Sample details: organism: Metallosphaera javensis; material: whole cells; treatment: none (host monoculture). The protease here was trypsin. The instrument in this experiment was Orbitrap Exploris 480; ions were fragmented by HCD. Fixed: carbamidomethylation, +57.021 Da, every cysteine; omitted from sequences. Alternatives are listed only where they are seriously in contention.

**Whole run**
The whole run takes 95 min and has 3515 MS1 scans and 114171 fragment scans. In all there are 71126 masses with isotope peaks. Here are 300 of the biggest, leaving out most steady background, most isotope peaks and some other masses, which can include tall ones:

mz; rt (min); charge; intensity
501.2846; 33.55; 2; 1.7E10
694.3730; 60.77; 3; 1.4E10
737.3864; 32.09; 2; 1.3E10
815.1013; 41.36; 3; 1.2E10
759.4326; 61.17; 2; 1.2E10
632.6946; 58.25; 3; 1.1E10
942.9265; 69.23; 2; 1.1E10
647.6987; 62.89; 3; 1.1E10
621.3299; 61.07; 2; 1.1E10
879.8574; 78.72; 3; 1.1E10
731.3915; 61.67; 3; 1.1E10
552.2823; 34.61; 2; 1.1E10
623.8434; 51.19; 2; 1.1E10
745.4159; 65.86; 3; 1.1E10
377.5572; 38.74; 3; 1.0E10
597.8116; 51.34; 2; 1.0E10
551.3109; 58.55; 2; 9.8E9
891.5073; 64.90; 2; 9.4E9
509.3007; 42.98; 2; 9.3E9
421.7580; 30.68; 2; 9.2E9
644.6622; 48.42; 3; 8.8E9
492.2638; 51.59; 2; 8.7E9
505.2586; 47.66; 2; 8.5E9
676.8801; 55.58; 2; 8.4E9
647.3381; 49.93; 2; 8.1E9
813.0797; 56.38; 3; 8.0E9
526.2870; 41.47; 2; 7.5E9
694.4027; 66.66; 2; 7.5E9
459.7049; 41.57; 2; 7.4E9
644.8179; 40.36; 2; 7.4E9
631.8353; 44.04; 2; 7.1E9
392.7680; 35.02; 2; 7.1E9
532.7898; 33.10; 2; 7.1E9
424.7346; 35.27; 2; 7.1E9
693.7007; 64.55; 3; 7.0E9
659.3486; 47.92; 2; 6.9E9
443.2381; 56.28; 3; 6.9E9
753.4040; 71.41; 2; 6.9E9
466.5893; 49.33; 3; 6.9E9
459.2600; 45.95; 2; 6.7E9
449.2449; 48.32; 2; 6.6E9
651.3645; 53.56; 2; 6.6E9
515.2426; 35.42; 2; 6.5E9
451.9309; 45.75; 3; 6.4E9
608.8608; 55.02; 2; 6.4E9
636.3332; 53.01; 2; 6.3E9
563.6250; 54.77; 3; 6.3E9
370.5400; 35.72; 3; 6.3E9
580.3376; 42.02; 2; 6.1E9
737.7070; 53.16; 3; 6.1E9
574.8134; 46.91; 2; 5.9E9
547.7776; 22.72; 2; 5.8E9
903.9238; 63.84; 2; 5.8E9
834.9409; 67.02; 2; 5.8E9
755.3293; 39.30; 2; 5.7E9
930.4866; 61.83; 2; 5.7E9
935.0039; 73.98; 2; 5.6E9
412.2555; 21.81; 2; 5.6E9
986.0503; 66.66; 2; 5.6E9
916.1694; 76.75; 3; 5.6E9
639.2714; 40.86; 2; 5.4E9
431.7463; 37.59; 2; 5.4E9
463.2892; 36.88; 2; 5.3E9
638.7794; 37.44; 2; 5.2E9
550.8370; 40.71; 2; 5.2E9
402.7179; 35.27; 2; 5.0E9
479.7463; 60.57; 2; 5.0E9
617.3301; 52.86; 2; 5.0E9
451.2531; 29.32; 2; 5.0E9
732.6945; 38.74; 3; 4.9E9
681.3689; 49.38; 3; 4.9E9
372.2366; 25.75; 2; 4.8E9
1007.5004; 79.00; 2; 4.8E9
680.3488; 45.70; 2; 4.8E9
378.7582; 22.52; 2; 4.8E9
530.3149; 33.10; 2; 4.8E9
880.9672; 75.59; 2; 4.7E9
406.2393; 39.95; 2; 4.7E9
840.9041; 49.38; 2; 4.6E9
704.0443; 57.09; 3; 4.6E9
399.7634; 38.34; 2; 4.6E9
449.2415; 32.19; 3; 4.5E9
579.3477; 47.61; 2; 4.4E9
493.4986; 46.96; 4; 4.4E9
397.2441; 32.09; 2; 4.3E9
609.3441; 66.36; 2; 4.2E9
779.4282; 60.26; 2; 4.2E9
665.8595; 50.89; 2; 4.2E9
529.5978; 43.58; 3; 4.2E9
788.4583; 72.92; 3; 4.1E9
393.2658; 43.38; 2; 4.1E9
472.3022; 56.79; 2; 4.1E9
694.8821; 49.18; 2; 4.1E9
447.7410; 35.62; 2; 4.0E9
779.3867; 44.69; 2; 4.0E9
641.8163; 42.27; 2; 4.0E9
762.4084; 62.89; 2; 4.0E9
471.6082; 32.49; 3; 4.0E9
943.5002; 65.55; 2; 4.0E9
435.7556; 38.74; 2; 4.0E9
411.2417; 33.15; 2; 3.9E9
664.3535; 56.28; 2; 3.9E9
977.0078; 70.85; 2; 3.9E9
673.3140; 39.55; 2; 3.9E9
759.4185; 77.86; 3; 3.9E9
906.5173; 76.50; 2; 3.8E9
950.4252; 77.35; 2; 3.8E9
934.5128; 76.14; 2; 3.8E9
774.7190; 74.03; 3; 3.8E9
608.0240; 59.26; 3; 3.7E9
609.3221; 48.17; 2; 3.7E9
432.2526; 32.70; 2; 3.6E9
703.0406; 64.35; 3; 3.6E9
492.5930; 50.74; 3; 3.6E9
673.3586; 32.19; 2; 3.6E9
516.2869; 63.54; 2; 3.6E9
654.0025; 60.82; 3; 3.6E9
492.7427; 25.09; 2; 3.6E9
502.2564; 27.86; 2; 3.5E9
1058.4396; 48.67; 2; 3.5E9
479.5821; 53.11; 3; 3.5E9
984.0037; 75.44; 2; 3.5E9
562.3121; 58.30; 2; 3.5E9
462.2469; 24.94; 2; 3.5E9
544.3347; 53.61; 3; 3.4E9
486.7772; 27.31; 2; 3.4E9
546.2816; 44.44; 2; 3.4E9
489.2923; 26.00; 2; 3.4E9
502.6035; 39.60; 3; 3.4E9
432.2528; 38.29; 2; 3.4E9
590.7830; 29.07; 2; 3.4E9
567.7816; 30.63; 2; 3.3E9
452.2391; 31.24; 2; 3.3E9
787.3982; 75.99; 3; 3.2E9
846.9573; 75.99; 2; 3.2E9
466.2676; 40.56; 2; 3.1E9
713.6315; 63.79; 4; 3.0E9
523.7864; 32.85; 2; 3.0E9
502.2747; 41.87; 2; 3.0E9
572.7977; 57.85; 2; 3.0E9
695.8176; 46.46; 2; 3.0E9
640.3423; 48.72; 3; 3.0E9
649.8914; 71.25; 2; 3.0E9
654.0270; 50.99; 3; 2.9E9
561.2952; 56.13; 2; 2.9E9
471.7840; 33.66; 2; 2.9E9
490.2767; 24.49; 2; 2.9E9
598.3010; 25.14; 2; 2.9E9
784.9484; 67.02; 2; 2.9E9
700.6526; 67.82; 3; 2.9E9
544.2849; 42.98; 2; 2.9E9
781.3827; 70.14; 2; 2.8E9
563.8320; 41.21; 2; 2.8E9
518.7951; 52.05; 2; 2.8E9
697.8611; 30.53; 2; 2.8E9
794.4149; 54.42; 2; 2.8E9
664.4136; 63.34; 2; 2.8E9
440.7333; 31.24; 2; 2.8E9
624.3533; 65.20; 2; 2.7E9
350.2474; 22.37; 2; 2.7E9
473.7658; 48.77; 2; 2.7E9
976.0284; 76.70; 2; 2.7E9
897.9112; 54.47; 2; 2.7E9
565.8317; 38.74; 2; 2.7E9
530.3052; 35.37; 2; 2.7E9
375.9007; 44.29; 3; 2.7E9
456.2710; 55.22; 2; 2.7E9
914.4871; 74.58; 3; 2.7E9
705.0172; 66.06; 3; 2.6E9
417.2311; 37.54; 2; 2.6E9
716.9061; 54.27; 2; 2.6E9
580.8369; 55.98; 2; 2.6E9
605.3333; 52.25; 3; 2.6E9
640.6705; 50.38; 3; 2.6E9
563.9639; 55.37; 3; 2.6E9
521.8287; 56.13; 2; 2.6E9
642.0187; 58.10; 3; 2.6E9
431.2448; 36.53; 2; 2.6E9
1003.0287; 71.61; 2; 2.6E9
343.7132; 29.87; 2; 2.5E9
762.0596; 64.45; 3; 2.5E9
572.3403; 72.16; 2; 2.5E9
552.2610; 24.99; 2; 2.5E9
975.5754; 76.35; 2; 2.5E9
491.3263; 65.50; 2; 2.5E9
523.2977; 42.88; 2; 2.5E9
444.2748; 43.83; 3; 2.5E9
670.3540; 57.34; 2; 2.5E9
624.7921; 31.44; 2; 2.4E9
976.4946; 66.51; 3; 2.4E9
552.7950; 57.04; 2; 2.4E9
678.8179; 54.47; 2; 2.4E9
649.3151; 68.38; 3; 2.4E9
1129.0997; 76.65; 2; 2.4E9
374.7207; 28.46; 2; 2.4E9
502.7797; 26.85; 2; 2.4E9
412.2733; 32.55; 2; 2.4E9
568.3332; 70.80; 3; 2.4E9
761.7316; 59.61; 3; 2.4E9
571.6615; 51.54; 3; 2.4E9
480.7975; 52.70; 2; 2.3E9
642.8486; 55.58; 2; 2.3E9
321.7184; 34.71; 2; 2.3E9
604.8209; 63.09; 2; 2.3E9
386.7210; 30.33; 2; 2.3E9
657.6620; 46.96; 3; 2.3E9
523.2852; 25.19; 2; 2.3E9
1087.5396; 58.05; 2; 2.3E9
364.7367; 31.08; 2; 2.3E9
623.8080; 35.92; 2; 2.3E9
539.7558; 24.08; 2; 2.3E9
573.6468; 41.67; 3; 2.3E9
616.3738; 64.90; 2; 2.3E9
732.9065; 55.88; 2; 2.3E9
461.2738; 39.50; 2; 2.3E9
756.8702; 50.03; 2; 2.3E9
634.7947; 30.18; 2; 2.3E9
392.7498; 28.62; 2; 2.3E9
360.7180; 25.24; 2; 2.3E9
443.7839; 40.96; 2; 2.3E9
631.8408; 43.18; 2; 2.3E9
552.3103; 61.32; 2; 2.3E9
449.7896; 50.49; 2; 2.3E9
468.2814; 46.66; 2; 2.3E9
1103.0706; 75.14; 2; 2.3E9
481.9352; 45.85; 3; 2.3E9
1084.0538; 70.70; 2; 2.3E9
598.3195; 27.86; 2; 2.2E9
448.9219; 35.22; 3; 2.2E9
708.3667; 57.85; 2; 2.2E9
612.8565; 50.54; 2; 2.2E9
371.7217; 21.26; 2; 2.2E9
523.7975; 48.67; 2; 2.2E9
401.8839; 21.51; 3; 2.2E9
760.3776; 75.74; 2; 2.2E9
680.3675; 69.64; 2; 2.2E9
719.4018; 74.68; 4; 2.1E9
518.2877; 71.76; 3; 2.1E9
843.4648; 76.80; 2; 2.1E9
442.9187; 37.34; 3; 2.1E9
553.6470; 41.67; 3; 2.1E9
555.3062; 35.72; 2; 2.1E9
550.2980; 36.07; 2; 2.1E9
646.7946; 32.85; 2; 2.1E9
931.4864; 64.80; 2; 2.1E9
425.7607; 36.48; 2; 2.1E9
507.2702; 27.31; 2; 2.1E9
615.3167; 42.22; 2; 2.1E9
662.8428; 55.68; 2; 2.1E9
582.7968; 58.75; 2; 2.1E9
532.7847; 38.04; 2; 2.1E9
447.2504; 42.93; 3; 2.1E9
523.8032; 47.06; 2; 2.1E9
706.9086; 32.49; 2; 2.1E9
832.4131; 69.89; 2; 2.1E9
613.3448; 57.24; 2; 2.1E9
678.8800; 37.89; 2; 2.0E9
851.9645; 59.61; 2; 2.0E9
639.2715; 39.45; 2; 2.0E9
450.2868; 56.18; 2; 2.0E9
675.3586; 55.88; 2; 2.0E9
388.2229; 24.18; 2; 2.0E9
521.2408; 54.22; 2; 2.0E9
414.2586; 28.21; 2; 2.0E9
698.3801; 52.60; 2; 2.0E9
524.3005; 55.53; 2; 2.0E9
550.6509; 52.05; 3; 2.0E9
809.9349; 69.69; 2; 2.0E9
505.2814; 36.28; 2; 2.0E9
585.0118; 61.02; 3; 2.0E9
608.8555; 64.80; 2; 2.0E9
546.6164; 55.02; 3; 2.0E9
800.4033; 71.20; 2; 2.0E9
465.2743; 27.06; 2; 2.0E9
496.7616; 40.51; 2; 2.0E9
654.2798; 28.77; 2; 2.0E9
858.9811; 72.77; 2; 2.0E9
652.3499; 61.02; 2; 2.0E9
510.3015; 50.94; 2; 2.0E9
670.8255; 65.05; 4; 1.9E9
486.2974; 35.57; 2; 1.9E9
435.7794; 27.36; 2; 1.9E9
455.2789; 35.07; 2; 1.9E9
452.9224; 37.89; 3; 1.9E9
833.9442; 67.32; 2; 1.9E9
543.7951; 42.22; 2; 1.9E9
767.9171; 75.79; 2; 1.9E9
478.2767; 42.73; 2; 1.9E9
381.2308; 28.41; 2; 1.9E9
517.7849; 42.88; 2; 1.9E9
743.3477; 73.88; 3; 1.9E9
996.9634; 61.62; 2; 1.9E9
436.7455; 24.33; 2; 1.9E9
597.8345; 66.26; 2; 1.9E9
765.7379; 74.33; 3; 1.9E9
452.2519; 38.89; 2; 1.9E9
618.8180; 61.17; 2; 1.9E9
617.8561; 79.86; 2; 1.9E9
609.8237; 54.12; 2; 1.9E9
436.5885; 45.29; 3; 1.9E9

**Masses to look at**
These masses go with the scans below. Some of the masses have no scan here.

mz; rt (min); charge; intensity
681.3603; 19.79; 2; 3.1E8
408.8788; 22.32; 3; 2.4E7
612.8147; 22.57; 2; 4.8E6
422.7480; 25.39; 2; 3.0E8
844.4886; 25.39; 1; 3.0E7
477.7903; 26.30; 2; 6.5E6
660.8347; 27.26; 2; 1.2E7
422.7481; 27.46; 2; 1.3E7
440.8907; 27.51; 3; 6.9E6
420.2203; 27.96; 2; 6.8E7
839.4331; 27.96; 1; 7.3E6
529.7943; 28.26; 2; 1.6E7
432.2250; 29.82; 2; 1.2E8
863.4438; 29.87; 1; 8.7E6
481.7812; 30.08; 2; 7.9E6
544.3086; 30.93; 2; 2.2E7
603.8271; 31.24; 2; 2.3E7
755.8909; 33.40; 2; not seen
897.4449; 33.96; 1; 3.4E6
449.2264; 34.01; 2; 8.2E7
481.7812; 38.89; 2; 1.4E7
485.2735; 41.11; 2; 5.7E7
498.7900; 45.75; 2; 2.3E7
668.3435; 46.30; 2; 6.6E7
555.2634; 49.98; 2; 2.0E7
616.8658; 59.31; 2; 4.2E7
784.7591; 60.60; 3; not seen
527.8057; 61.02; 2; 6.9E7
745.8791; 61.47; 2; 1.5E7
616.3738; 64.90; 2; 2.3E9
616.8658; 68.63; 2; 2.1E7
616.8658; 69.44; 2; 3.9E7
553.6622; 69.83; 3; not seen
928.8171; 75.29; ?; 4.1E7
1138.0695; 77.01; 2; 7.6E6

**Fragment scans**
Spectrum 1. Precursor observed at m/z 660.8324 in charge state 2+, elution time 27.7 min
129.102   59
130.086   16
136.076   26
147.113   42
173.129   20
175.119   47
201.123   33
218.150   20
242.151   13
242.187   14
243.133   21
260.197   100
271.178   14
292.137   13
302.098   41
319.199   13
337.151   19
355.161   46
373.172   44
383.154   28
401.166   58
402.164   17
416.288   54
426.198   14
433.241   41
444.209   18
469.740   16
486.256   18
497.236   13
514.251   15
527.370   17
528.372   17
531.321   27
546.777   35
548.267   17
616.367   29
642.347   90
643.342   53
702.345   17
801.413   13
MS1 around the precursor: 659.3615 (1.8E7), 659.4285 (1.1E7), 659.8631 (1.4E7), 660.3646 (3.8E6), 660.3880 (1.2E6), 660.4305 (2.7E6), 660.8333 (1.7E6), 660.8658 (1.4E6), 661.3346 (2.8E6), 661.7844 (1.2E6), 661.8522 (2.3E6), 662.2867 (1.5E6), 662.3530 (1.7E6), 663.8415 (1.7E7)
Interpreted peaks: 147.113 y1 +K | 218.150 y2 +A | 702.345 y6 | 801.413 y7 +V | 469.740 y8^2 +H | 546.777 y10^2 +PG | 129.102 y1-18 | 130.086 y1-17 | 201.123 a2 | 136.076 imm(Y)
Best hit: EVPGHVFYSSAK [very high, 99%]

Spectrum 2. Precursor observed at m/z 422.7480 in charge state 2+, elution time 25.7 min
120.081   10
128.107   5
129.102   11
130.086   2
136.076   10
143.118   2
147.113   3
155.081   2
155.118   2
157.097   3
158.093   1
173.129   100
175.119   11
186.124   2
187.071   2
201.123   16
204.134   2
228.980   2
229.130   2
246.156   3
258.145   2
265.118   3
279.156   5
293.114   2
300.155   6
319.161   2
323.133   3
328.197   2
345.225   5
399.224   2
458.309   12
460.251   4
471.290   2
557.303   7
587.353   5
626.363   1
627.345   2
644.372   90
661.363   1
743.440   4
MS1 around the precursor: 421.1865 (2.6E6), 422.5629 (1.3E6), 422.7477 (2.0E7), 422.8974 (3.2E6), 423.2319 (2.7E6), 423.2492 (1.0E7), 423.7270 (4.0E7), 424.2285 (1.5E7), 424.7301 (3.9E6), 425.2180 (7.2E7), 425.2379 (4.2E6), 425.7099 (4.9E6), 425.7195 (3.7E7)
Interpreted peaks: 175.119 y1 +R | 246.156 y2 +A | 345.225 y3 +V | 458.309 y4 +I | 587.353 y5 +E | 644.372 y6 +G | 743.440 y7 +V | 201.123 b2 +TV | 258.145 b3 +G | 158.093 y1-17 | 229.130 y2-17 | 328.197 y3-17 | 626.363 y6-18 | 627.345 y6-17 | 173.129 a2 | 129.102 int. VG-28 | 157.097 int. VG | 187.071 int. GE | 300.155 int. GEI | 399.224 int. VGEI
Best hit: TVGEIVAR [very high, 99%]

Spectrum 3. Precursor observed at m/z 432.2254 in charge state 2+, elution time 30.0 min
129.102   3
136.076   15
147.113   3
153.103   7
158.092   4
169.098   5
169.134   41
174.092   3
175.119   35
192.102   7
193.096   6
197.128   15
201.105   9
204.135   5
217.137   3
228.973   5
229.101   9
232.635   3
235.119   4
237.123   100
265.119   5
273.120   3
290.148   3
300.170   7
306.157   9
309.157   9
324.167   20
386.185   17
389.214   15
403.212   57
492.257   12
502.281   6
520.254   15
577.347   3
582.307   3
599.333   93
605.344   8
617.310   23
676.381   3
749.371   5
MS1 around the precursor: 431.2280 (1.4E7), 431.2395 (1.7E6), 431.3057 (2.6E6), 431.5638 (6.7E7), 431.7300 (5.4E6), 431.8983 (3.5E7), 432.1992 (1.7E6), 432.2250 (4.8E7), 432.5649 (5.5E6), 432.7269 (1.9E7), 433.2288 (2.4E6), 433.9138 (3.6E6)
Interpreted peaks: 175.119 y1 +R | 306.157 y2 +M | 403.212 y3 +P | 502.281 y4 +V | 599.333 y5 +P | 300.170 y5^2 | 265.119 b2 +TY | 158.092 y1-17 | 386.185 y3-17 | 582.307 y5-17 | 237.123 a2 | 169.134 int. PV-28 | 197.128 int. PV | 201.105 int. PM-28 | 229.101 int. PM | 136.076 imm(Y)
Best hit: TYPVPMR [high, 90%]
Likely interfering peptide: SVHPAIAPMVDR [z=3] - 290.148 y2 | 324.167 b3 | 389.214 y3 | 492.257 b5 | 520.254 y4 | 605.344 b6 | 617.310 y5 | 676.381 b7

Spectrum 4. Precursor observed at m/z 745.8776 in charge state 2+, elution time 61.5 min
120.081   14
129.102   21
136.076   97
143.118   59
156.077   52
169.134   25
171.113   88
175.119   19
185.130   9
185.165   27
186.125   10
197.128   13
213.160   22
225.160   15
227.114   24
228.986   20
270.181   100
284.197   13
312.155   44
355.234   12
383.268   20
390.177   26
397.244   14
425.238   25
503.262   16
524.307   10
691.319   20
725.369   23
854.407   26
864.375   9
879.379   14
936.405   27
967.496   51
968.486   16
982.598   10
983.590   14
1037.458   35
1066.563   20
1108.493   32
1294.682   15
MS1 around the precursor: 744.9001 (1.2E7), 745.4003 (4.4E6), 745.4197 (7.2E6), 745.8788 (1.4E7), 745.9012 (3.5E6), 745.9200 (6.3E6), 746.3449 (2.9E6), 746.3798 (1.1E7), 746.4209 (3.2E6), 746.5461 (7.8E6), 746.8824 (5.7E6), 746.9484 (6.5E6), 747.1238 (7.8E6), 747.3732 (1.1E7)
Interpreted peaks: 156.077 y1 +H | 227.114 y2 +A | 390.177 y3 +Y | 503.262 y4 +L | 691.319 y6 +GM | 879.379 y8 +GM | 936.405 y9 +G | 1037.458 y10 +T | 1108.493 y11 +A | 171.113 b2 +AV | 270.181 b3 +V | 383.268 b4 +L | 143.118 a2 | 185.130 int. LA | 185.165 int. VL-28 | 213.160 int. VL | 284.197 int. VLA | 136.076 imm(Y)
Best hit: AVVLATGGMGMLYAH [very high, 99%]

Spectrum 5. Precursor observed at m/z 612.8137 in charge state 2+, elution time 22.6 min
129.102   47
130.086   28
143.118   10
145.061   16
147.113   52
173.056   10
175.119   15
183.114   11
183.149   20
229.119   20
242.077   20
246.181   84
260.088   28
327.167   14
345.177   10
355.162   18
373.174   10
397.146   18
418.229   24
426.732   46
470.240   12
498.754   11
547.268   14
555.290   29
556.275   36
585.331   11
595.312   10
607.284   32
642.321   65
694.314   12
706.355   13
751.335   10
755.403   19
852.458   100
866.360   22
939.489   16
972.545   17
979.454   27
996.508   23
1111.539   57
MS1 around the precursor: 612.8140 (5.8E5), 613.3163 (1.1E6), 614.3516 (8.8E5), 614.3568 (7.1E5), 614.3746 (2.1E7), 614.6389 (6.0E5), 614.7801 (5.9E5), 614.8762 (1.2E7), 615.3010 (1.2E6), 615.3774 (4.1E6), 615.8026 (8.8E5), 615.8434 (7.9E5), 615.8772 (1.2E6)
Interpreted peaks: 147.113 y1 +K | 246.181 y2 +V | 418.229 y4 +GD | 555.290 y5 +H | 642.321 y6 +S | 755.403 y7 +I | 852.458 y8 +P | 426.732 y8^2 | 939.489 y9 +S | 996.508 y10 +G | 498.754 y10^2 | 1111.539 y11 +D | 556.275 y11^2 | 229.119 b2 +LD | 373.174 b4 +GS | 979.454 b10 | 129.102 y1-18 | 130.086 y1-17 | 547.268 y11-18^2 | 355.162 b4-18 | 345.177 a4 | 145.061 int. GS | 173.056 int. DG | 242.077 int. DGS-18 | 260.088 int. DGS | 397.146 int. SHGD | 607.284 int. PISHGD
Best hit: LDGSPISHGDVK [very high, 99%]

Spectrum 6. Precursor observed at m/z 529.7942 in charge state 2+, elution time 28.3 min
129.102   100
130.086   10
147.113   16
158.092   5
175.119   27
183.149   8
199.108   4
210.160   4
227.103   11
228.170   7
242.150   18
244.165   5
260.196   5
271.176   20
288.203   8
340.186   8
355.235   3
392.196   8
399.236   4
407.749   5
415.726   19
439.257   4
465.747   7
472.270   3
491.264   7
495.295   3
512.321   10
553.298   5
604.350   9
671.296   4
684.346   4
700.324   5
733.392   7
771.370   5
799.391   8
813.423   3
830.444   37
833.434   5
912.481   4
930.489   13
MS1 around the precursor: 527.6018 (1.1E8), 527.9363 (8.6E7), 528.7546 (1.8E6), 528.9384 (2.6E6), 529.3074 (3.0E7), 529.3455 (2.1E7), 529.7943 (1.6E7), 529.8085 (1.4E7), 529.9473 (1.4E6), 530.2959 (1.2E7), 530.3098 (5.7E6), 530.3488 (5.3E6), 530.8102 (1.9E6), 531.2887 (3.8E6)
Interpreted peaks: 147.113 y1 +K | 260.196 y2 +L | 833.434 y7 | 930.489 y8 +P | 465.747 y8^2 | 700.324 b6 | 799.391 b7 +V | 912.481 b8 +L | 129.102 y1-18 | 130.086 y1-17
Best hit: KPCAWGVLK [very high, 99%]

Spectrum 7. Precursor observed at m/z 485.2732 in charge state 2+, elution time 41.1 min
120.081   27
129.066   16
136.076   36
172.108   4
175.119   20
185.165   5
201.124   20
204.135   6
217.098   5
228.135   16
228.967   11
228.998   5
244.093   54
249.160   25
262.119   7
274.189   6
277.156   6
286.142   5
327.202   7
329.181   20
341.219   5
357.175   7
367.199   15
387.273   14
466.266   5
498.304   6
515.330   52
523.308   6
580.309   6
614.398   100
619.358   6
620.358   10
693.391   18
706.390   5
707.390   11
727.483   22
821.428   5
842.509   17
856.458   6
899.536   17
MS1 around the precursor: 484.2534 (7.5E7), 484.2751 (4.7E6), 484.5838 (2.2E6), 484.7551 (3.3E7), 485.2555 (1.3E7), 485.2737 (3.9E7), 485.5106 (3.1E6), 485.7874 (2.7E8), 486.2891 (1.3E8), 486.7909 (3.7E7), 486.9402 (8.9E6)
Interpreted peaks: 204.135 y2 +GK | 367.199 y3 +Y | 466.266 y4 +V | 580.309 y5 +N | 693.391 y6 +L | 856.458 y7 +Y | 277.156 b2 +LY | 249.160 a2 | 136.076 imm(Y)
Best hit: LYLNVYGK [very high, 99%]

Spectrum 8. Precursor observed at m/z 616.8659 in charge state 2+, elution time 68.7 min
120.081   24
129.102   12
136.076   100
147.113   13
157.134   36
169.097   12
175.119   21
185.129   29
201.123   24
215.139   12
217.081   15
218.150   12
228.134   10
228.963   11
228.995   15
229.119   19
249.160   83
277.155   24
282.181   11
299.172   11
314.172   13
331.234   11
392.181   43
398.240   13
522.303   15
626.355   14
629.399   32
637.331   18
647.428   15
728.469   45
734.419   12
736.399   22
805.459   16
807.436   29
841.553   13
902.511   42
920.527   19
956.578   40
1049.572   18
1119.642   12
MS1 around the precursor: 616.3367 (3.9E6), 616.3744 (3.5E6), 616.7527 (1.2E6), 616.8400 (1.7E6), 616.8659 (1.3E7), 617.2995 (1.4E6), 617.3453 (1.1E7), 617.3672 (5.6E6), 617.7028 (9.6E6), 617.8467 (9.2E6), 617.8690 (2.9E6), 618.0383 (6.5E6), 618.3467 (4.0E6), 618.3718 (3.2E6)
Interpreted peaks: 147.113 y1 +K | 218.150 y2 +A | 331.234 y3 +I | 629.399 y6 +ANL | 728.469 y7 +V | 841.553 y8 +I | 956.578 y9 +N[+0.9840] | 1119.642 y10 +Y | 277.155 b2 +LY | 392.181 b3 +N[+0.9840] | 129.102 y1-18 | 201.123 y2-17 | 249.160 a2 | 157.134 int. IA-28 | 185.129 int. IA | 228.134 int. NL | 229.119 int. N[+0.9840]I | 299.172 int. ANL | 398.240 int. IVAN | 136.076 imm(Y)
Best hit: LYN[+0.9840]IVANLIAK [very high, 99%]

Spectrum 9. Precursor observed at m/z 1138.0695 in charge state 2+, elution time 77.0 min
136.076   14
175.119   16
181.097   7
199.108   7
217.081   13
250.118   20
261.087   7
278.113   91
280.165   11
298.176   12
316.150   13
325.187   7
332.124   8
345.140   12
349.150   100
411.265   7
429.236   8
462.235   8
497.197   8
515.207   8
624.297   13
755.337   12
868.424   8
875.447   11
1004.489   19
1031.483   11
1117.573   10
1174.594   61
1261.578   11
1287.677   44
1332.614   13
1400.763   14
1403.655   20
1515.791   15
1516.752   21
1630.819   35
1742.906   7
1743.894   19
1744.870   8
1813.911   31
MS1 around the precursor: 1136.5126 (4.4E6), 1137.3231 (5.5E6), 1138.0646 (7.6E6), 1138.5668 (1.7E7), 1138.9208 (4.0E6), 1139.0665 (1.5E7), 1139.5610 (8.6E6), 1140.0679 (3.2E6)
Interpreted peaks: 624.297 y5 | 755.337 y6 +M | 868.424 y7 +L | 1031.483 y8 +Y | 1261.578 y10 +TE | 1332.614 y11 +A | 1403.655 y12 +A | 1516.752 y13 +I | 1813.911 y16 +PTV | 278.113 b2 +NY | 349.150 b3 +A | 462.235 b4 +L | 261.087 b2-17 | 332.124 b3-17 | 250.118 a2 | 181.097 int. PT-18 | 199.108 int. PT | 280.165 int. PTV-18 | 298.176 int. PTV | 136.076 imm(Y)
Best hit: NYALPTVIAATEYLMYEGQK [very high, 99%]
Likely interfering peptide: SEQSTIDDILGLEEESLLER [z=2] - 175.119 y1 | 217.081 b2 | 345.140 b3 | 875.447 y7 | 1004.489 y8 | 1117.573 y9 | 1174.594 y10 | 1287.677 y11 | 1400.763 y12 | 1515.791 y13 | 1630.819 y14 | 1743.894 y15

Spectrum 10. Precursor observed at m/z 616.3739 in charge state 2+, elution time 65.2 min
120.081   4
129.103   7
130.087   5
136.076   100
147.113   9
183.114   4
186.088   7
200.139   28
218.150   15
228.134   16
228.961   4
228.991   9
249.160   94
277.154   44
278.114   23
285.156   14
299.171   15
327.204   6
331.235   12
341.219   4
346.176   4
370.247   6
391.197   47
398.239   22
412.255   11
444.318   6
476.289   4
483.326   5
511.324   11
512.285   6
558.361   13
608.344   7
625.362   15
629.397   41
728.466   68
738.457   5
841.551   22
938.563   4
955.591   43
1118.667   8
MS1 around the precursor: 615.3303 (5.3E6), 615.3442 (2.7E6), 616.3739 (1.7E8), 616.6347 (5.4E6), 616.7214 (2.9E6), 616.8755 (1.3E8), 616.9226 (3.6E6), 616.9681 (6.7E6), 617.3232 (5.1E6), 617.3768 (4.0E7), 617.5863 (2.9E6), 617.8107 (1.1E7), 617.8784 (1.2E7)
Relative to scan 8, this peptide measures about 0.98 Da lighter. The peaks in common include that scan's b2, y1, y2, y3, y6, y7 and y8. Moved by the same mass: that scan's b3 to 391.197, y9 to 955.591.
Interpreted peaks: 147.113 y1 +K | 218.150 y2 +A | 331.235 y3 +I | 444.318 y4 +L | 558.361 y5 +N | 629.397 y6 +A | 728.466 y7 +V | 841.551 y8 +I | 955.591 y9 +N | 277.154 b2 +LY | 391.197 b3 +N | 129.103 y1-18 | 130.087 y1-17 | 200.139 y2-18 | 938.563 y9-17 | 249.160 a2 | 186.088 int. AN | 228.134 int. NI | 278.114 int. YN | 285.156 int. VAN | 299.171 int. ANL | 327.204 int. NIV | 341.219 int. NLI | 398.239 int. NIVA | 412.255 int. ANLI | 136.076 imm(Y)
Best hit: LYNIVANLIAK [very high, 99%]

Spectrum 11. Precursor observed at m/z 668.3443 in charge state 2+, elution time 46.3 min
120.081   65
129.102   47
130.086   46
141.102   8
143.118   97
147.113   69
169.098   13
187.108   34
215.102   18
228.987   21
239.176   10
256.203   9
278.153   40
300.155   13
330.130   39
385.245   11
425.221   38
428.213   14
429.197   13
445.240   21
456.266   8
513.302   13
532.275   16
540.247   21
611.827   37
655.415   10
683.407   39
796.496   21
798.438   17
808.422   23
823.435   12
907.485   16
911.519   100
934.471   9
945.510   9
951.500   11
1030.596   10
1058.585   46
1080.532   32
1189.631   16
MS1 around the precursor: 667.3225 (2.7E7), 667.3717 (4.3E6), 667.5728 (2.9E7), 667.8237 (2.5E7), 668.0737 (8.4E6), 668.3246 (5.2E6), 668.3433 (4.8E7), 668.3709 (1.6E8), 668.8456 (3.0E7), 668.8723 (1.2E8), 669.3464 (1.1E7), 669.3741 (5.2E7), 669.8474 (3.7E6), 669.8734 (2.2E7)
Interpreted peaks: 147.113 y1 +K | 445.240 y4 +PNS | 532.275 y5 +S | 808.422 y7 +YI | 907.485 y8 +V | 215.102 b2 +N[+0.9840]V | 330.130 b3 +D | 429.197 b4 +V | 129.102 y1-18 | 130.086 y1-17 | 428.213 y4-17 | 187.108 a2
Best hit: N[+0.9840]VDVVYISPNSK [very high, 99%]

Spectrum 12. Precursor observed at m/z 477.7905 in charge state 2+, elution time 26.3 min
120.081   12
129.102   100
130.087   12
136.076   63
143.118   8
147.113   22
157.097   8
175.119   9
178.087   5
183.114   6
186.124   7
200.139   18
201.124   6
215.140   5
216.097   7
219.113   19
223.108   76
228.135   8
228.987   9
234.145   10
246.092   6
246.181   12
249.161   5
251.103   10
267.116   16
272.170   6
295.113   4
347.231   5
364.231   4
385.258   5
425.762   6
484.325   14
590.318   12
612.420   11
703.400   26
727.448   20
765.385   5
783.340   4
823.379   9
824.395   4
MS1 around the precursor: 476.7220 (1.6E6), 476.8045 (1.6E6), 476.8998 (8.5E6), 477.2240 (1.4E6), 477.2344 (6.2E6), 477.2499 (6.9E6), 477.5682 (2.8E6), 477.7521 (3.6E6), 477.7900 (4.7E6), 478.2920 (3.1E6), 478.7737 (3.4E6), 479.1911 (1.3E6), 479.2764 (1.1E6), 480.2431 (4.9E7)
Interpreted peaks: 175.119 y1 +R | 272.170 y2 +P | 385.258 y3 +I | 484.325 y4 +V | 612.420 y5 +K | 727.448 y6 +D | 364.231 y6^2 | 228.135 b2 +NL | 200.139 a2
Best hit: NLDKVIPR [very high, 99%]

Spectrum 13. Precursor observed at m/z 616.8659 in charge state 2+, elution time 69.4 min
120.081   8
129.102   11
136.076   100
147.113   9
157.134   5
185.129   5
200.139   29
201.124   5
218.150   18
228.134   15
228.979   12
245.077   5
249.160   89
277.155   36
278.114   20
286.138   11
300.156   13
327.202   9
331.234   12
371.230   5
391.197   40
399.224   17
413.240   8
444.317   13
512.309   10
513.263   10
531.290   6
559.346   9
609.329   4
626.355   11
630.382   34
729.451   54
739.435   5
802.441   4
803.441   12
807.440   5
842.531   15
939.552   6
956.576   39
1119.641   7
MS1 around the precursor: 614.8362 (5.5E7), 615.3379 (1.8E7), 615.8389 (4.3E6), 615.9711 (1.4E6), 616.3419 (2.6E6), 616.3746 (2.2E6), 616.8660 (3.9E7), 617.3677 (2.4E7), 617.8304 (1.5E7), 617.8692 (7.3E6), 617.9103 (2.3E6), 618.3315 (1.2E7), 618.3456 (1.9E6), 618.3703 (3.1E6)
The same precursor as scan 8. A modification may sit on another residue here, which would move the fragments between the two sites. The peaks in common include that scan's b2, y1, y2, y3, y9 and y10.
Interpreted peaks: 147.113 y1 +K | 218.150 y2 +A | 331.234 y3 +I | 444.317 y4 +L | 559.346 y5 +N[+0.9840] | 630.382 y6 +A | 729.451 y7 +V | 842.531 y8 +I | 956.576 y9 +N | 1119.641 y10 +Y | 277.155 b2 +LY | 391.197 b3 +N | 129.102 y1-18 | 200.139 y2-18 | 201.124 y2-17 | 939.552 y9-17 | 249.160 a2 | 157.134 int. IA-28 | 185.129 int. IA | 228.134 int. NI | 278.114 int. YN | 286.138 int. VAN[+0.9840] | 300.156 int. AN[+0.9840]L | 327.202 int. NIV | 399.224 int. IVAN[+0.9840] | 413.240 int. AN[+0.9840]LI | 136.076 imm(Y)
Best hit: LYNIVAN[+0.9840]LIAK [very high, 99%]

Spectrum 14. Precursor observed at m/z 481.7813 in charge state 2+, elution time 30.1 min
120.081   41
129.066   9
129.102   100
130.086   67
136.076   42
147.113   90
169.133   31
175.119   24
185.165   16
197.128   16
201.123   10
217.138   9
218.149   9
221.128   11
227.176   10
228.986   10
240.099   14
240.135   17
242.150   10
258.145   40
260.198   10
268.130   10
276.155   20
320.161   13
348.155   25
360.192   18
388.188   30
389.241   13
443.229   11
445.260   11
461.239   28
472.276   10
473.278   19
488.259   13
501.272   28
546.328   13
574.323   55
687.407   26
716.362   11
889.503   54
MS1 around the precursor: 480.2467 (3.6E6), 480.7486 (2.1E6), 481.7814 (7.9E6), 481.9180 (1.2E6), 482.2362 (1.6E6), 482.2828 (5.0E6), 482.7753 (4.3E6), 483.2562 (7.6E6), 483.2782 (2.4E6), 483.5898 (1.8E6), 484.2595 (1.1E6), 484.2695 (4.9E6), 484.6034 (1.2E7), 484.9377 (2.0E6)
Interpreted peaks: 147.113 y1 +K | 276.155 y2 +E | 389.241 y3 +L | 201.123 b2 +TV | 348.155 b3 +M[+15.9949] | 461.239 b4 +L | 574.323 b5 +I | 687.407 b6 +L | 129.102 y1-18 | 130.086 y1-17 | 258.145 y2-18 | 443.229 b4-18 | 320.161 a3 | 546.328 a5 | 473.278 precursor-17^2 | 227.176 int. LI | 360.192 int. VM[+15.9949]L
Best hit: TVM[+15.9949]LILEK [very high, 99%]

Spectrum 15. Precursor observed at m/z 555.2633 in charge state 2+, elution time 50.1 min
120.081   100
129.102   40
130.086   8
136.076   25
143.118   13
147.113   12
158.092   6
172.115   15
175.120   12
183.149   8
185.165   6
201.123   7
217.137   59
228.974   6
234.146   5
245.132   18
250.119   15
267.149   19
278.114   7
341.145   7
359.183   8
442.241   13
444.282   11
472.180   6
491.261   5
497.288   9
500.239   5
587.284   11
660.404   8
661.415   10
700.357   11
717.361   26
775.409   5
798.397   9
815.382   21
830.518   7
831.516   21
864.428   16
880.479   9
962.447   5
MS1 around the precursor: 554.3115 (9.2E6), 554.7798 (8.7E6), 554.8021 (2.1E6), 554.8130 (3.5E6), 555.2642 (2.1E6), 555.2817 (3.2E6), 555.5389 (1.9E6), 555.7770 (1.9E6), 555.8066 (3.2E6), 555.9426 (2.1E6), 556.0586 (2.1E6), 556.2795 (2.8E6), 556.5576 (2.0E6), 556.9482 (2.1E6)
Interpreted peaks: 175.120 y1 +R | 500.239 y4 +HMG | 700.357 y6 +LS | 815.382 y7 +D | 962.447 y8 +F | 158.092 y1-17 | 267.149 a2 | 120.081 imm(F)
Best hit: FFDLSHMGR [high, 90%]

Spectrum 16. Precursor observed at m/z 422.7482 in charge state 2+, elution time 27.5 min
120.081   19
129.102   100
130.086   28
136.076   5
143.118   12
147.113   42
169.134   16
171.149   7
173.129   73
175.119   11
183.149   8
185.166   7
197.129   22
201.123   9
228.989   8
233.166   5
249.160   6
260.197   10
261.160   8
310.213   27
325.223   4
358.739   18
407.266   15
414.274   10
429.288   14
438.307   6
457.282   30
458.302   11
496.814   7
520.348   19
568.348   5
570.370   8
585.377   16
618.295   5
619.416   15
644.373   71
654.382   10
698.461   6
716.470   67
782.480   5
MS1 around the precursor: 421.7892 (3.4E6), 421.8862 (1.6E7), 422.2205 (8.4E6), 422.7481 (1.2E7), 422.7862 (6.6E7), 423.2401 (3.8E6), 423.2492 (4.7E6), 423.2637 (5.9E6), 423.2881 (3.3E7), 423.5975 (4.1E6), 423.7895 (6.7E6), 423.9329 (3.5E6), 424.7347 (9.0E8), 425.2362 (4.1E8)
The same precursor as scan 2, but 2 min later. Recurring here: that scan's b2, y1, y4 and y6.
Interpreted peaks: 175.119 y1 +R | 458.302 y4 +IVA | 644.373 y6 +GE | 201.123 b2 +TV | 173.129 a2
Best hit: TVGEIVAR [moderate, 80%]
Likely interfering peptide: KPVIFIK [z=2] - 147.113 y1 | 260.197 y2 | 325.223 b3 | 407.266 y3 | 438.307 b4 | 520.348 y4 | 585.377 b5 | 619.416 y5 | 698.461 b6 | 716.470 y6

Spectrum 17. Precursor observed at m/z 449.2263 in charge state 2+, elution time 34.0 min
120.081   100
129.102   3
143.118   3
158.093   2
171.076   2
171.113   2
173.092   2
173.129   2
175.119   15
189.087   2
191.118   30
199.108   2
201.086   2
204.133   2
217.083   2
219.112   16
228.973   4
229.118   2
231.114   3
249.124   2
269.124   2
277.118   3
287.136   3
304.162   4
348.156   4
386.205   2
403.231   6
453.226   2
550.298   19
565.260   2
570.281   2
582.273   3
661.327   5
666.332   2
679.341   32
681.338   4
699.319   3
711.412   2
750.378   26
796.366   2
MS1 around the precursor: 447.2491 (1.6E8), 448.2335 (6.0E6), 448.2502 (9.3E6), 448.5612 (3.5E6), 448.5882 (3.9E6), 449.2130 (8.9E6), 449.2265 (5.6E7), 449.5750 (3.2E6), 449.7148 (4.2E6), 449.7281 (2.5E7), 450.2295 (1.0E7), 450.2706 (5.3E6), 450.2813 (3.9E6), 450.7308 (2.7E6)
Interpreted peaks: 175.119 y1 +R | 304.162 y2 +E | 403.231 y3 +V | 550.298 y4 +F | 679.341 y5 +E | 750.378 y6 +A | 219.112 b2 +FA | 348.156 b3 +E | 158.093 y1-17 | 287.136 y2-17 | 386.205 y3-17 | 661.327 y5-18 | 191.118 a2 | 173.092 int. AE-28 | 201.086 int. AE | 229.118 int. VE | 249.124 int. EF-28 | 277.118 int. EF | 120.081 imm(F)
Best hit: FAEFVER [very high, 99%]

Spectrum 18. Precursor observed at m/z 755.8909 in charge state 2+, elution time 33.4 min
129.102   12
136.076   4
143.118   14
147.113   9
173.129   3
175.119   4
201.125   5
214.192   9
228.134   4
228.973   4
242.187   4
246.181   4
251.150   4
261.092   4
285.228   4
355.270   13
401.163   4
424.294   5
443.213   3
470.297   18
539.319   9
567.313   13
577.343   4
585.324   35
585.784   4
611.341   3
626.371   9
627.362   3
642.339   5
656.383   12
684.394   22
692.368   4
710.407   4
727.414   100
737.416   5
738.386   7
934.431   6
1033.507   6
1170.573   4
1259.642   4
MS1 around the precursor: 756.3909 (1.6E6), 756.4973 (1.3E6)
Interpreted peaks: 147.113 y1 +K | 246.181 y2 +V | 934.431 y8 | 1033.507 y9 +V | 1170.573 y10 +H | 585.784 y10^2 | 642.339 y11^2 +L | 228.134 b3 +GGL | 577.343 b6 +LHV | 129.102 y1-18
Best hit: GGLLHVEATEEEVK [high, 90%]

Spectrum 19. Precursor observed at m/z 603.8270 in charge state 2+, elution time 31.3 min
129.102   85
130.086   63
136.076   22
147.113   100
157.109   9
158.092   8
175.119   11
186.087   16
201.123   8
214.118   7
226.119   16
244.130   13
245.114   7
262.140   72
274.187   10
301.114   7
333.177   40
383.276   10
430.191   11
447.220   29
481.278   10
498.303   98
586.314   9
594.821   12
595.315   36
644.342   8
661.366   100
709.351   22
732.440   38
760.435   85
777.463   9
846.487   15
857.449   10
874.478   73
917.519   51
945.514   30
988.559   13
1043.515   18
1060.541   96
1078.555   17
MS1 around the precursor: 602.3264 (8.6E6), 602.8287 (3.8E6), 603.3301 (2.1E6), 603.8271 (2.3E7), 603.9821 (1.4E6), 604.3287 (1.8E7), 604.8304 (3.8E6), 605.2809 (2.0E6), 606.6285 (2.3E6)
Interpreted peaks: 147.113 y1 +K | 262.140 y2 +D | 333.177 y3 +A | 447.220 y4 +N | 709.351 y6 +YV | 383.276 b3 +RIL | 498.303 b4 +D | 661.366 b5 +Y | 760.435 b6 +V | 874.478 b7 +N | 945.514 b8 +A | 1060.541 b9 +D | 129.102 y1-18 | 130.086 y1-17 | 244.130 y2-18 | 245.114 y2-17 | 430.191 y4-17 | 481.278 b4-17 | 644.342 b5-17 | 857.449 b7-17 | 1043.515 b9-17 | 732.440 a6 | 846.487 a7 | 917.519 a8 | 594.821 precursor-18^2 | 595.315 precursor-17^2 | 158.092 int. NA-28 | 186.087 int. NA | 214.118 int. VN | 301.114 int. NAD | 136.076 imm(Y)
Best hit: RILDYVNADK [very high, 99%]

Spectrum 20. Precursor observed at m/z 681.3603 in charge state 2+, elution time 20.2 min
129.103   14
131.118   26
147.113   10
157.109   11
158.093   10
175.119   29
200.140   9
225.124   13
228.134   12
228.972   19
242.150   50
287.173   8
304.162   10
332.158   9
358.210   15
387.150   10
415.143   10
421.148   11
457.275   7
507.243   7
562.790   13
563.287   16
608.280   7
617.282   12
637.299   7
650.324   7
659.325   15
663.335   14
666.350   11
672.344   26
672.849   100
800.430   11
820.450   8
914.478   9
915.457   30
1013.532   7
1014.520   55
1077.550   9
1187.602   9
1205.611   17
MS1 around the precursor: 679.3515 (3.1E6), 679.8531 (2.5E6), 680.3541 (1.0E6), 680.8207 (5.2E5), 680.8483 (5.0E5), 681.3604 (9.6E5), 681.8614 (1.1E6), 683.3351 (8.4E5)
Interpreted peaks: no ion series assigned
Best hit: no confident match

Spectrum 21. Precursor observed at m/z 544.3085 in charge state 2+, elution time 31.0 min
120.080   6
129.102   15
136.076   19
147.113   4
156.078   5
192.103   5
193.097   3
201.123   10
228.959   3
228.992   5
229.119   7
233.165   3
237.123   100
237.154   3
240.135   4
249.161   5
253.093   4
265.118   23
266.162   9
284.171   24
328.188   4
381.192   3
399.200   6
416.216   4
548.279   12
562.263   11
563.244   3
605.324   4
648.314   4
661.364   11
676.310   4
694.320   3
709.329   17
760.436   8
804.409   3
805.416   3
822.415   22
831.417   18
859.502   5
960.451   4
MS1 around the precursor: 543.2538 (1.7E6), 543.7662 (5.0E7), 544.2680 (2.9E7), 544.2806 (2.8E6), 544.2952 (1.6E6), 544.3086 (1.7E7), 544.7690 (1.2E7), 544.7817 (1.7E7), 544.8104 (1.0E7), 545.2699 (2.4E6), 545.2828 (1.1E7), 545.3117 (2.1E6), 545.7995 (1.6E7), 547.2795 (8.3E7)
Interpreted peaks: 548.279 y5 | 661.364 y6 +I | 760.436 y7 +V | 859.502 y8 +V | 229.119 b2 +EV | 328.188 b3 +V | 201.123 a2
Best hit: EVVVIGTTNR [moderate, 75%]
Likely interfering peptide: TYLFYDHK [z=2] - 147.113 y1 | 265.118 b2 | 284.171 y2 | 399.200 y3 | 562.263 y4 | 709.329 y5 | 822.415 y6

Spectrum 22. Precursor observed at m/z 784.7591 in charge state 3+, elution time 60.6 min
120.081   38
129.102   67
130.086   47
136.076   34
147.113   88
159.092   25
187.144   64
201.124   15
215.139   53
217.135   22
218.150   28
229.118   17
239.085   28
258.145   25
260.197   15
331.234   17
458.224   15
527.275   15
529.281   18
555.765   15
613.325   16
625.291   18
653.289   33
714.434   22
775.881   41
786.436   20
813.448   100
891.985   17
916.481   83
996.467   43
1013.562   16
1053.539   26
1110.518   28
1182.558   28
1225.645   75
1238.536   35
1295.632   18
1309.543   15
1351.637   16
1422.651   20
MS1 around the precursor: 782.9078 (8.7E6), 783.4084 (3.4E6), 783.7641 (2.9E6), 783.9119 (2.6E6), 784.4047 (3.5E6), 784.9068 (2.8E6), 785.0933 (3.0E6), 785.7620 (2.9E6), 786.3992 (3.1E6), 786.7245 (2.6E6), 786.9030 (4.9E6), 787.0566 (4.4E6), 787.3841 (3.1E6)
Interpreted peaks: 147.113 y1 +K | 529.281 y5 | 458.224 b4 | 129.102 y1-18 | 130.086 y1-17 | 136.076 imm(Y)
Best hit: DTQLIYGIIVDKEVVHPGMPK [low, 40%]

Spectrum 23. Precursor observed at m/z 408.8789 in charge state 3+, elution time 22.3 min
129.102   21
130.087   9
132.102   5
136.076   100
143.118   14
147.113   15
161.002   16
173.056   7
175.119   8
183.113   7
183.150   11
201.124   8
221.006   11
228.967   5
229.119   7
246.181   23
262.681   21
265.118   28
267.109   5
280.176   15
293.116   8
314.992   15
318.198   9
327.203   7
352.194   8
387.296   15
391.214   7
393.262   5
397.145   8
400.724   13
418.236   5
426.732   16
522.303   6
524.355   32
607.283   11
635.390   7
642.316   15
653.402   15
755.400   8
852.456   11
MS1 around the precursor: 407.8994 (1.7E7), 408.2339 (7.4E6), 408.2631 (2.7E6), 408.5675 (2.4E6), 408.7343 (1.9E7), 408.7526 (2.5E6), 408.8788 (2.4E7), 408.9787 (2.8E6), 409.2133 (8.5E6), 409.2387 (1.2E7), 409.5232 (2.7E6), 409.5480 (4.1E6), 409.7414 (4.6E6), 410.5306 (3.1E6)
Same neutral mass as scan 5, at another charge and at about the same time. Shared peaks include that scan's b2, y1, y2, y4, y6, y7, y8 and y8^2.
Interpreted peaks: 147.113 y1 +K | 246.181 y2 +V | 418.236 y4 +GD | 642.316 y6 +SH | 755.400 y7 +I | 852.456 y8 +P | 426.732 y8^2 | 229.119 b2 +LD | 129.102 y1-18 | 130.087 y1-17 | 201.124 a2 | 397.145 int. SHGD | 607.283 int. PISHGD
Best hit: LDGSPISHGDVK [very high, 99%]

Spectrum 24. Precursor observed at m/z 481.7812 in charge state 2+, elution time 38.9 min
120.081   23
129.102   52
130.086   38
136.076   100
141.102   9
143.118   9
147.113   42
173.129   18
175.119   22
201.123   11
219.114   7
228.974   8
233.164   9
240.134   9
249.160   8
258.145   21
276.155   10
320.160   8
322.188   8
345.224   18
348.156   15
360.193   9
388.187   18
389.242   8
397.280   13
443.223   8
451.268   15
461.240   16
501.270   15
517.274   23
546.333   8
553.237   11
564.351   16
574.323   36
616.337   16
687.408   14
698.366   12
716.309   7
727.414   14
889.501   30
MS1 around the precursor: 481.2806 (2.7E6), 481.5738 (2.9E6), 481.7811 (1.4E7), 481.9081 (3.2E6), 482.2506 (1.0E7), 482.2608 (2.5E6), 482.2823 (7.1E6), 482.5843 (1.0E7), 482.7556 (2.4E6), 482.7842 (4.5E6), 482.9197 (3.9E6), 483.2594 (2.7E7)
Same precursor as scan 14, but 9 min later. The peaks in common include scan 14's b2, b3, b4, b5, b6, y1, y2 and y3.
Interpreted peaks: 147.113 y1 +K | 276.155 y2 +E | 389.242 y3 +L | 201.123 b2 +TV | 348.156 b3 +M[+15.9949] | 461.240 b4 +L | 574.323 b5 +I | 687.408 b6 +L | 129.102 y1-18 | 130.086 y1-17 | 258.145 y2-18 | 173.129 a2 | 320.160 a3 | 546.333 a5 | 360.193 int. VM[+15.9949]L
Best hit: TVM[+15.9949]LILEK [very high, 99%]
Likely interfering peptide: HGATEGYYIYLR [z=3] - 175.119 y1 | 451.268 y3 | 553.237 b6 | 564.351 y4 | 727.414 y5

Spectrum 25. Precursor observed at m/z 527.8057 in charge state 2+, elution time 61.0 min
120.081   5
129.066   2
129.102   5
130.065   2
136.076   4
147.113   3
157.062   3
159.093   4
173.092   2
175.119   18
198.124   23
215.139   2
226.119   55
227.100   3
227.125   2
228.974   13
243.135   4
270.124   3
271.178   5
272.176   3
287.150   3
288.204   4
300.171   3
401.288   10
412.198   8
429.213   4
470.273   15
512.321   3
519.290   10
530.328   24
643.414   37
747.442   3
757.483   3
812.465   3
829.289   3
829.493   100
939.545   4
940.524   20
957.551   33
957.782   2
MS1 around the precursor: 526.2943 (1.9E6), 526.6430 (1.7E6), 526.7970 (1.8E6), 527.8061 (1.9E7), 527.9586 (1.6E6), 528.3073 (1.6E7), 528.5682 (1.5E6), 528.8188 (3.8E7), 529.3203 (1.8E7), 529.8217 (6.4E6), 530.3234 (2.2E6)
Interpreted peaks: 175.119 y1 +R | 288.204 y2 +I | 401.288 y3 +L | 530.328 y4 +E | 643.414 y5 +I | 829.493 y6 +W | 957.551 y7 +Q | 226.119 b2 +PQ | 412.198 b3 +W | 271.178 y2-17 | 512.321 y4-18 | 812.465 y6-17 | 939.545 y7-18 | 940.524 y7-17 | 470.273 y7-18^2 | 198.124 a2 | 519.290 precursor-17^2 | 215.139 int. IE-28 | 243.135 int. IE | 272.176 int. WI-28 | 300.171 int. WI | 429.213 int. WIE | 159.093 imm(W)
Best hit: PQWIELIR [very high, 99%]

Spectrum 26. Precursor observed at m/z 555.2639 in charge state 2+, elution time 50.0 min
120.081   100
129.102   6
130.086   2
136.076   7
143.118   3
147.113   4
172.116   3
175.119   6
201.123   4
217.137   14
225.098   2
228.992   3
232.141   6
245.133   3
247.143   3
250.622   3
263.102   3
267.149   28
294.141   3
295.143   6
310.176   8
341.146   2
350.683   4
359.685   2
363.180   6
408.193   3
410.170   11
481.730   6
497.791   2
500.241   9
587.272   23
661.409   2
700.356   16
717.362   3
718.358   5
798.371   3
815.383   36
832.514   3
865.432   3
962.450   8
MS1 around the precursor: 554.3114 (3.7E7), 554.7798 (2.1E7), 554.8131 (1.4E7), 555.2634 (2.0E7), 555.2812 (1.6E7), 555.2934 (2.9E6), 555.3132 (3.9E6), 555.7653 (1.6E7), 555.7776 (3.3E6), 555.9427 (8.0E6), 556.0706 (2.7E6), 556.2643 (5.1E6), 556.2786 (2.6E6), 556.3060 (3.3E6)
Same precursor as scan 15 and at about the same time. Recurring here: that scan's y1, y4, y6, y7 and y8.
Interpreted peaks: 175.119 y1 +R | 232.141 y2 +G | 363.180 y3 +M | 500.241 y4 +H | 250.622 y4^2 | 587.272 y5 +S | 294.141 y5^2 | 700.356 y6 +L | 350.683 y6^2 | 815.383 y7 +D | 408.193 y7^2 | 962.450 y8 +F | 481.730 y8^2 | 295.143 b2 +FF | 410.170 b3 +D | 267.149 a2 | 201.123 int. LS | 225.098 int. SH | 263.102 int. FD | 120.081 imm(F)
Best hit: FFDLSHMGR [very high, 99%]

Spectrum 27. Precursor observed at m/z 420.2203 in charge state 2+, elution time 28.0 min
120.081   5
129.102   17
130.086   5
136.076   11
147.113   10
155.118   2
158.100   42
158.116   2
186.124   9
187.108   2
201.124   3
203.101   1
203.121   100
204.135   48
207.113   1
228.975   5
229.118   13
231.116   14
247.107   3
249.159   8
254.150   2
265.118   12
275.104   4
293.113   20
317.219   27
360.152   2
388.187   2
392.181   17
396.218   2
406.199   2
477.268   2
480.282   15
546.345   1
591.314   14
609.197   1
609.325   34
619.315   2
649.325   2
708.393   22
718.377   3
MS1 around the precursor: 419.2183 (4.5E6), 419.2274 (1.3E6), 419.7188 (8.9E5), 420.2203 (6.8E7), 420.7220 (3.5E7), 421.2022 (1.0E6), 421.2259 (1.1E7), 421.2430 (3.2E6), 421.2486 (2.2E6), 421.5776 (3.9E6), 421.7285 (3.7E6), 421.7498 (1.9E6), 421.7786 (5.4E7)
Interpreted peaks: 147.113 y1 +K | 204.135 y2 +G | 317.219 y3 +I | 480.282 y4 +Y | 609.325 y5 +E | 708.393 y6 +V | 231.116 b2 +MV | 129.102 y1-18 | 130.086 y1-17 | 186.124 y2-18 | 187.108 y2-17 | 591.314 y5-18 | 203.121 a2 | 201.124 int. VE-28 | 229.118 int. VE | 265.118 int. EY-28 | 275.104 int. EY-18 | 293.113 int. EY | 388.187 int. EYI-18 | 392.181 int. VEY | 406.199 int. EYI | 136.076 imm(Y)
Best hit: MVEYIGK [very high, 99%]

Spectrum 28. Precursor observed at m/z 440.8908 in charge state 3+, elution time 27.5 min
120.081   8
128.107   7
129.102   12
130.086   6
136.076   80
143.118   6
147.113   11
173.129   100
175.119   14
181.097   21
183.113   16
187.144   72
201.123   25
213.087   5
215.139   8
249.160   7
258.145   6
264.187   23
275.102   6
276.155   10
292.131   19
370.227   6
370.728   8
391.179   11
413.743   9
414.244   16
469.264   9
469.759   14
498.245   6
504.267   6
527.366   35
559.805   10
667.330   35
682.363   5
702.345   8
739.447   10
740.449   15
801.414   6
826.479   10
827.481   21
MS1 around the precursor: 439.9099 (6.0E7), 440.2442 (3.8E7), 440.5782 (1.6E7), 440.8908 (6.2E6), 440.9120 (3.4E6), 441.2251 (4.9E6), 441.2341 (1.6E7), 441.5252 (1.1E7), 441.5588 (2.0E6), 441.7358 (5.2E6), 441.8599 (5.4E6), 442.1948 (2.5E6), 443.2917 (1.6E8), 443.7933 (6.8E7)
Same neutral mass as scan 1, at another charge and at about the same time. Recurring here: scan 1's y1, y6 and y7.
Interpreted peaks: 147.113 y1 +K | 702.345 y6 | 801.414 y7 +V | 498.245 y9^2 +GH | 129.102 y1-18 | 130.086 y1-17 | 201.123 a2 | 120.081 imm(F) | 136.076 imm(Y)
Best hit: EVPGHVFYSSAK [high, 90%]

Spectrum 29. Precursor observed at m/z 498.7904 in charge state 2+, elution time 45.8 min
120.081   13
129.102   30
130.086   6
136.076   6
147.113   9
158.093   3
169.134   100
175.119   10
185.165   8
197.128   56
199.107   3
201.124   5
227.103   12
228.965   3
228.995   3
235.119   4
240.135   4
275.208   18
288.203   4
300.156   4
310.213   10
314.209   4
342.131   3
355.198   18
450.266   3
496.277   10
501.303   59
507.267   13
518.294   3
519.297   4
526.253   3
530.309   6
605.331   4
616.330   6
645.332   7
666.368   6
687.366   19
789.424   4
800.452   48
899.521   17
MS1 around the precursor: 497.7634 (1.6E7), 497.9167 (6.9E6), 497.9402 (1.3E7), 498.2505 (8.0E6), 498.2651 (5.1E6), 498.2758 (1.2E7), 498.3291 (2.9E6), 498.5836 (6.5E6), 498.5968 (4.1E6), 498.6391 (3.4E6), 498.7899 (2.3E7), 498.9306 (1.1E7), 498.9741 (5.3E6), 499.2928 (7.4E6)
Interpreted peaks: 147.113 y1 +K | 275.208 y2 +K | 501.303 y4 +PE | 616.330 y5 +D | 687.366 y6 +A | 800.452 y7 +I | 899.521 y8 +V | 450.266 y8^2 | 197.128 b2 +PV | 310.213 b3 +I | 496.277 b5 +AD | 129.102 y1-18 | 130.086 y1-17 | 300.156 y5-17^2 | 169.134 a2 | 199.107 int. PE-28 | 227.103 int. PE | 342.131 int. DPE | 355.198 int. PEK
Best hit: PVIADPEKK [very high, 99%]

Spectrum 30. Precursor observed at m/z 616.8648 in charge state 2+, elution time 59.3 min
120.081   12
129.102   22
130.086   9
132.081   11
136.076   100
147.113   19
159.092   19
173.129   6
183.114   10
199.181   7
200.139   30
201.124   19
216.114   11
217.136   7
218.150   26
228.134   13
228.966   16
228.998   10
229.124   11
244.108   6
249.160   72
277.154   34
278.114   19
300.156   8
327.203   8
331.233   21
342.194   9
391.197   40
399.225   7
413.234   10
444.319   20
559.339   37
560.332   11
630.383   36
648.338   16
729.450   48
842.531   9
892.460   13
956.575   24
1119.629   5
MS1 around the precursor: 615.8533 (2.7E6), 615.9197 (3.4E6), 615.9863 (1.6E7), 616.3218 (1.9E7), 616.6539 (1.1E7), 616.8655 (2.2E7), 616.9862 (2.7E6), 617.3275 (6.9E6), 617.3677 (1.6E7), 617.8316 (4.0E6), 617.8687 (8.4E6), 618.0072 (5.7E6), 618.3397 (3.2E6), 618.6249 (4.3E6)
Same precursor as scan 8, but 9 min earlier. A modification may sit on another residue here, which would move the fragments between the two sites. Recurring here: scan 8's b2, y1, y2, y3, y9 and y10.
Interpreted peaks: 147.113 y1 +K | 218.150 y2 +A | 331.233 y3 +I | 444.319 y4 +L | 559.339 y5 +N[+0.9840] | 630.383 y6 +A | 729.450 y7 +V | 842.531 y8 +I | 956.575 y9 +N | 1119.629 y10 +Y | 560.332 y10^2 | 277.154 b2 +LY | 391.197 b3 +N | 129.102 y1-18 | 130.086 y1-17 | 200.139 y2-18 | 201.124 y2-17 | 249.160 a2 | 228.134 int. NI | 278.114 int. YN | 300.156 int. AN[+0.9840]L | 327.203 int. NIV | 399.225 int. IVAN[+0.9840] | 136.076 imm(Y)
Best hit: LYNIVAN[+0.9840]LIAK [very high, 98%]

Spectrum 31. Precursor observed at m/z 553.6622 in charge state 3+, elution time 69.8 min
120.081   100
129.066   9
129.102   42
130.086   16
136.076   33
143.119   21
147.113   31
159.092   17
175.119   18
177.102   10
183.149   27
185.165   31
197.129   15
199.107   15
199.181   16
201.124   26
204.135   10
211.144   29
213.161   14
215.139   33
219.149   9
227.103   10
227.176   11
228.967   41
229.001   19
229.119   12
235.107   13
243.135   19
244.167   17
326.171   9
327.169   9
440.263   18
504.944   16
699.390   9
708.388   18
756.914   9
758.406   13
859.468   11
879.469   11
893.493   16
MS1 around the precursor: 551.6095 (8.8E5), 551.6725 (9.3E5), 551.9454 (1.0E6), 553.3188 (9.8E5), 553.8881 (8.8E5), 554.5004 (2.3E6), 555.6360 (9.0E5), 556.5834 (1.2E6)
Interpreted peaks: no ion series assigned
Best hit: unknown

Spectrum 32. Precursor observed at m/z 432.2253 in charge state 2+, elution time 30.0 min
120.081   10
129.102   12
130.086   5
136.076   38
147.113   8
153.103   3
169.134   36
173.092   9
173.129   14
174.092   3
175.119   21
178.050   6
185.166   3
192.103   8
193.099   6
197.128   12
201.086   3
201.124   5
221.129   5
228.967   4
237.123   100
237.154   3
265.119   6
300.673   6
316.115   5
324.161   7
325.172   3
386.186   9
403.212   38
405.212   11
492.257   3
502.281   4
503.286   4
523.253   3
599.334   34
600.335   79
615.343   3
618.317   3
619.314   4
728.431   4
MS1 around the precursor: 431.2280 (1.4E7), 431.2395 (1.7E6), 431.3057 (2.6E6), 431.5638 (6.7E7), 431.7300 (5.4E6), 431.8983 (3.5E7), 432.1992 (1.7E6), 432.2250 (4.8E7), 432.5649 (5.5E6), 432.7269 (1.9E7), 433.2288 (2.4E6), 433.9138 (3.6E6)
The same precursor as scan 3 and at about the same time. Recurring here: scan 3's b2, y1, y3, y4 and y5.
Interpreted peaks: 175.119 y1 +R | 403.212 y3 +PM | 502.281 y4 +V | 599.334 y5 +P | 265.119 b2 +TY | 386.186 y3-17 | 237.123 a2 | 169.134 int. PV-28 | 197.128 int. PV | 136.076 imm(Y)
Best hit: TYPVPMR [moderate, 65%]

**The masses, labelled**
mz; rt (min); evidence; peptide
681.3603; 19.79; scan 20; unknown
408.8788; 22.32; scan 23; LDGSPISHGDVK
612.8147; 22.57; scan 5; LDGSPISHGDVK
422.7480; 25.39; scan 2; TVGEIVAR
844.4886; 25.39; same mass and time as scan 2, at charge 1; TVGEIVAR
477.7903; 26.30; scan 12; NLDKVIPR
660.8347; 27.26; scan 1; EVPGHVFYSSAK
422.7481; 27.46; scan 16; TVGEIVAR (uncertain)
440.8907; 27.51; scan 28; EVPGHVFYSSAK
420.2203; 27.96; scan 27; MVEYIGK
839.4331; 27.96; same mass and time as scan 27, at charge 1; MVEYIGK
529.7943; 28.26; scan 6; KPCAWGVLK
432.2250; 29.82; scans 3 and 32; TYPVPMR
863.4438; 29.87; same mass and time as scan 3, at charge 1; TYPVPMR
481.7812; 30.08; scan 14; TVM[+15.9949]LILEK
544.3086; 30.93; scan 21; EVVVIGTTNR (uncertain)
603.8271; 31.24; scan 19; RILDYVNADK
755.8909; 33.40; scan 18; GGLLHVEATEEEVK
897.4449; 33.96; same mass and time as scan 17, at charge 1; FAEFVER
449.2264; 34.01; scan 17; FAEFVER
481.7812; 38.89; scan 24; TVM[+15.9949]LILEK
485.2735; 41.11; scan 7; LYLNVYGK
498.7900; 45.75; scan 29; PVIADPEKK
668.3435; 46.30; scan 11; N[+0.9840]VDVVYISPNSK
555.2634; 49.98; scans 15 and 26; FFDLSHMGR
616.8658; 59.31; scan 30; LYNIVAN[+0.9840]LIAK
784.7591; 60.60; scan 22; DTQLIYGIIVDKEVVHPGMPK (only a guess)
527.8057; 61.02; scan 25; PQWIELIR
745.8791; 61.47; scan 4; AVVLATGGMGMLYAH
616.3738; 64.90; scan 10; LYNIVANLIAK
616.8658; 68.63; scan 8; LYN[+0.9840]IVANLIAK
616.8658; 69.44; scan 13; LYNIVAN[+0.9840]LIAK
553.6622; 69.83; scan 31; unknown
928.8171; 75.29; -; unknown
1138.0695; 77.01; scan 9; NYALPTVIAATEYLMYEGQK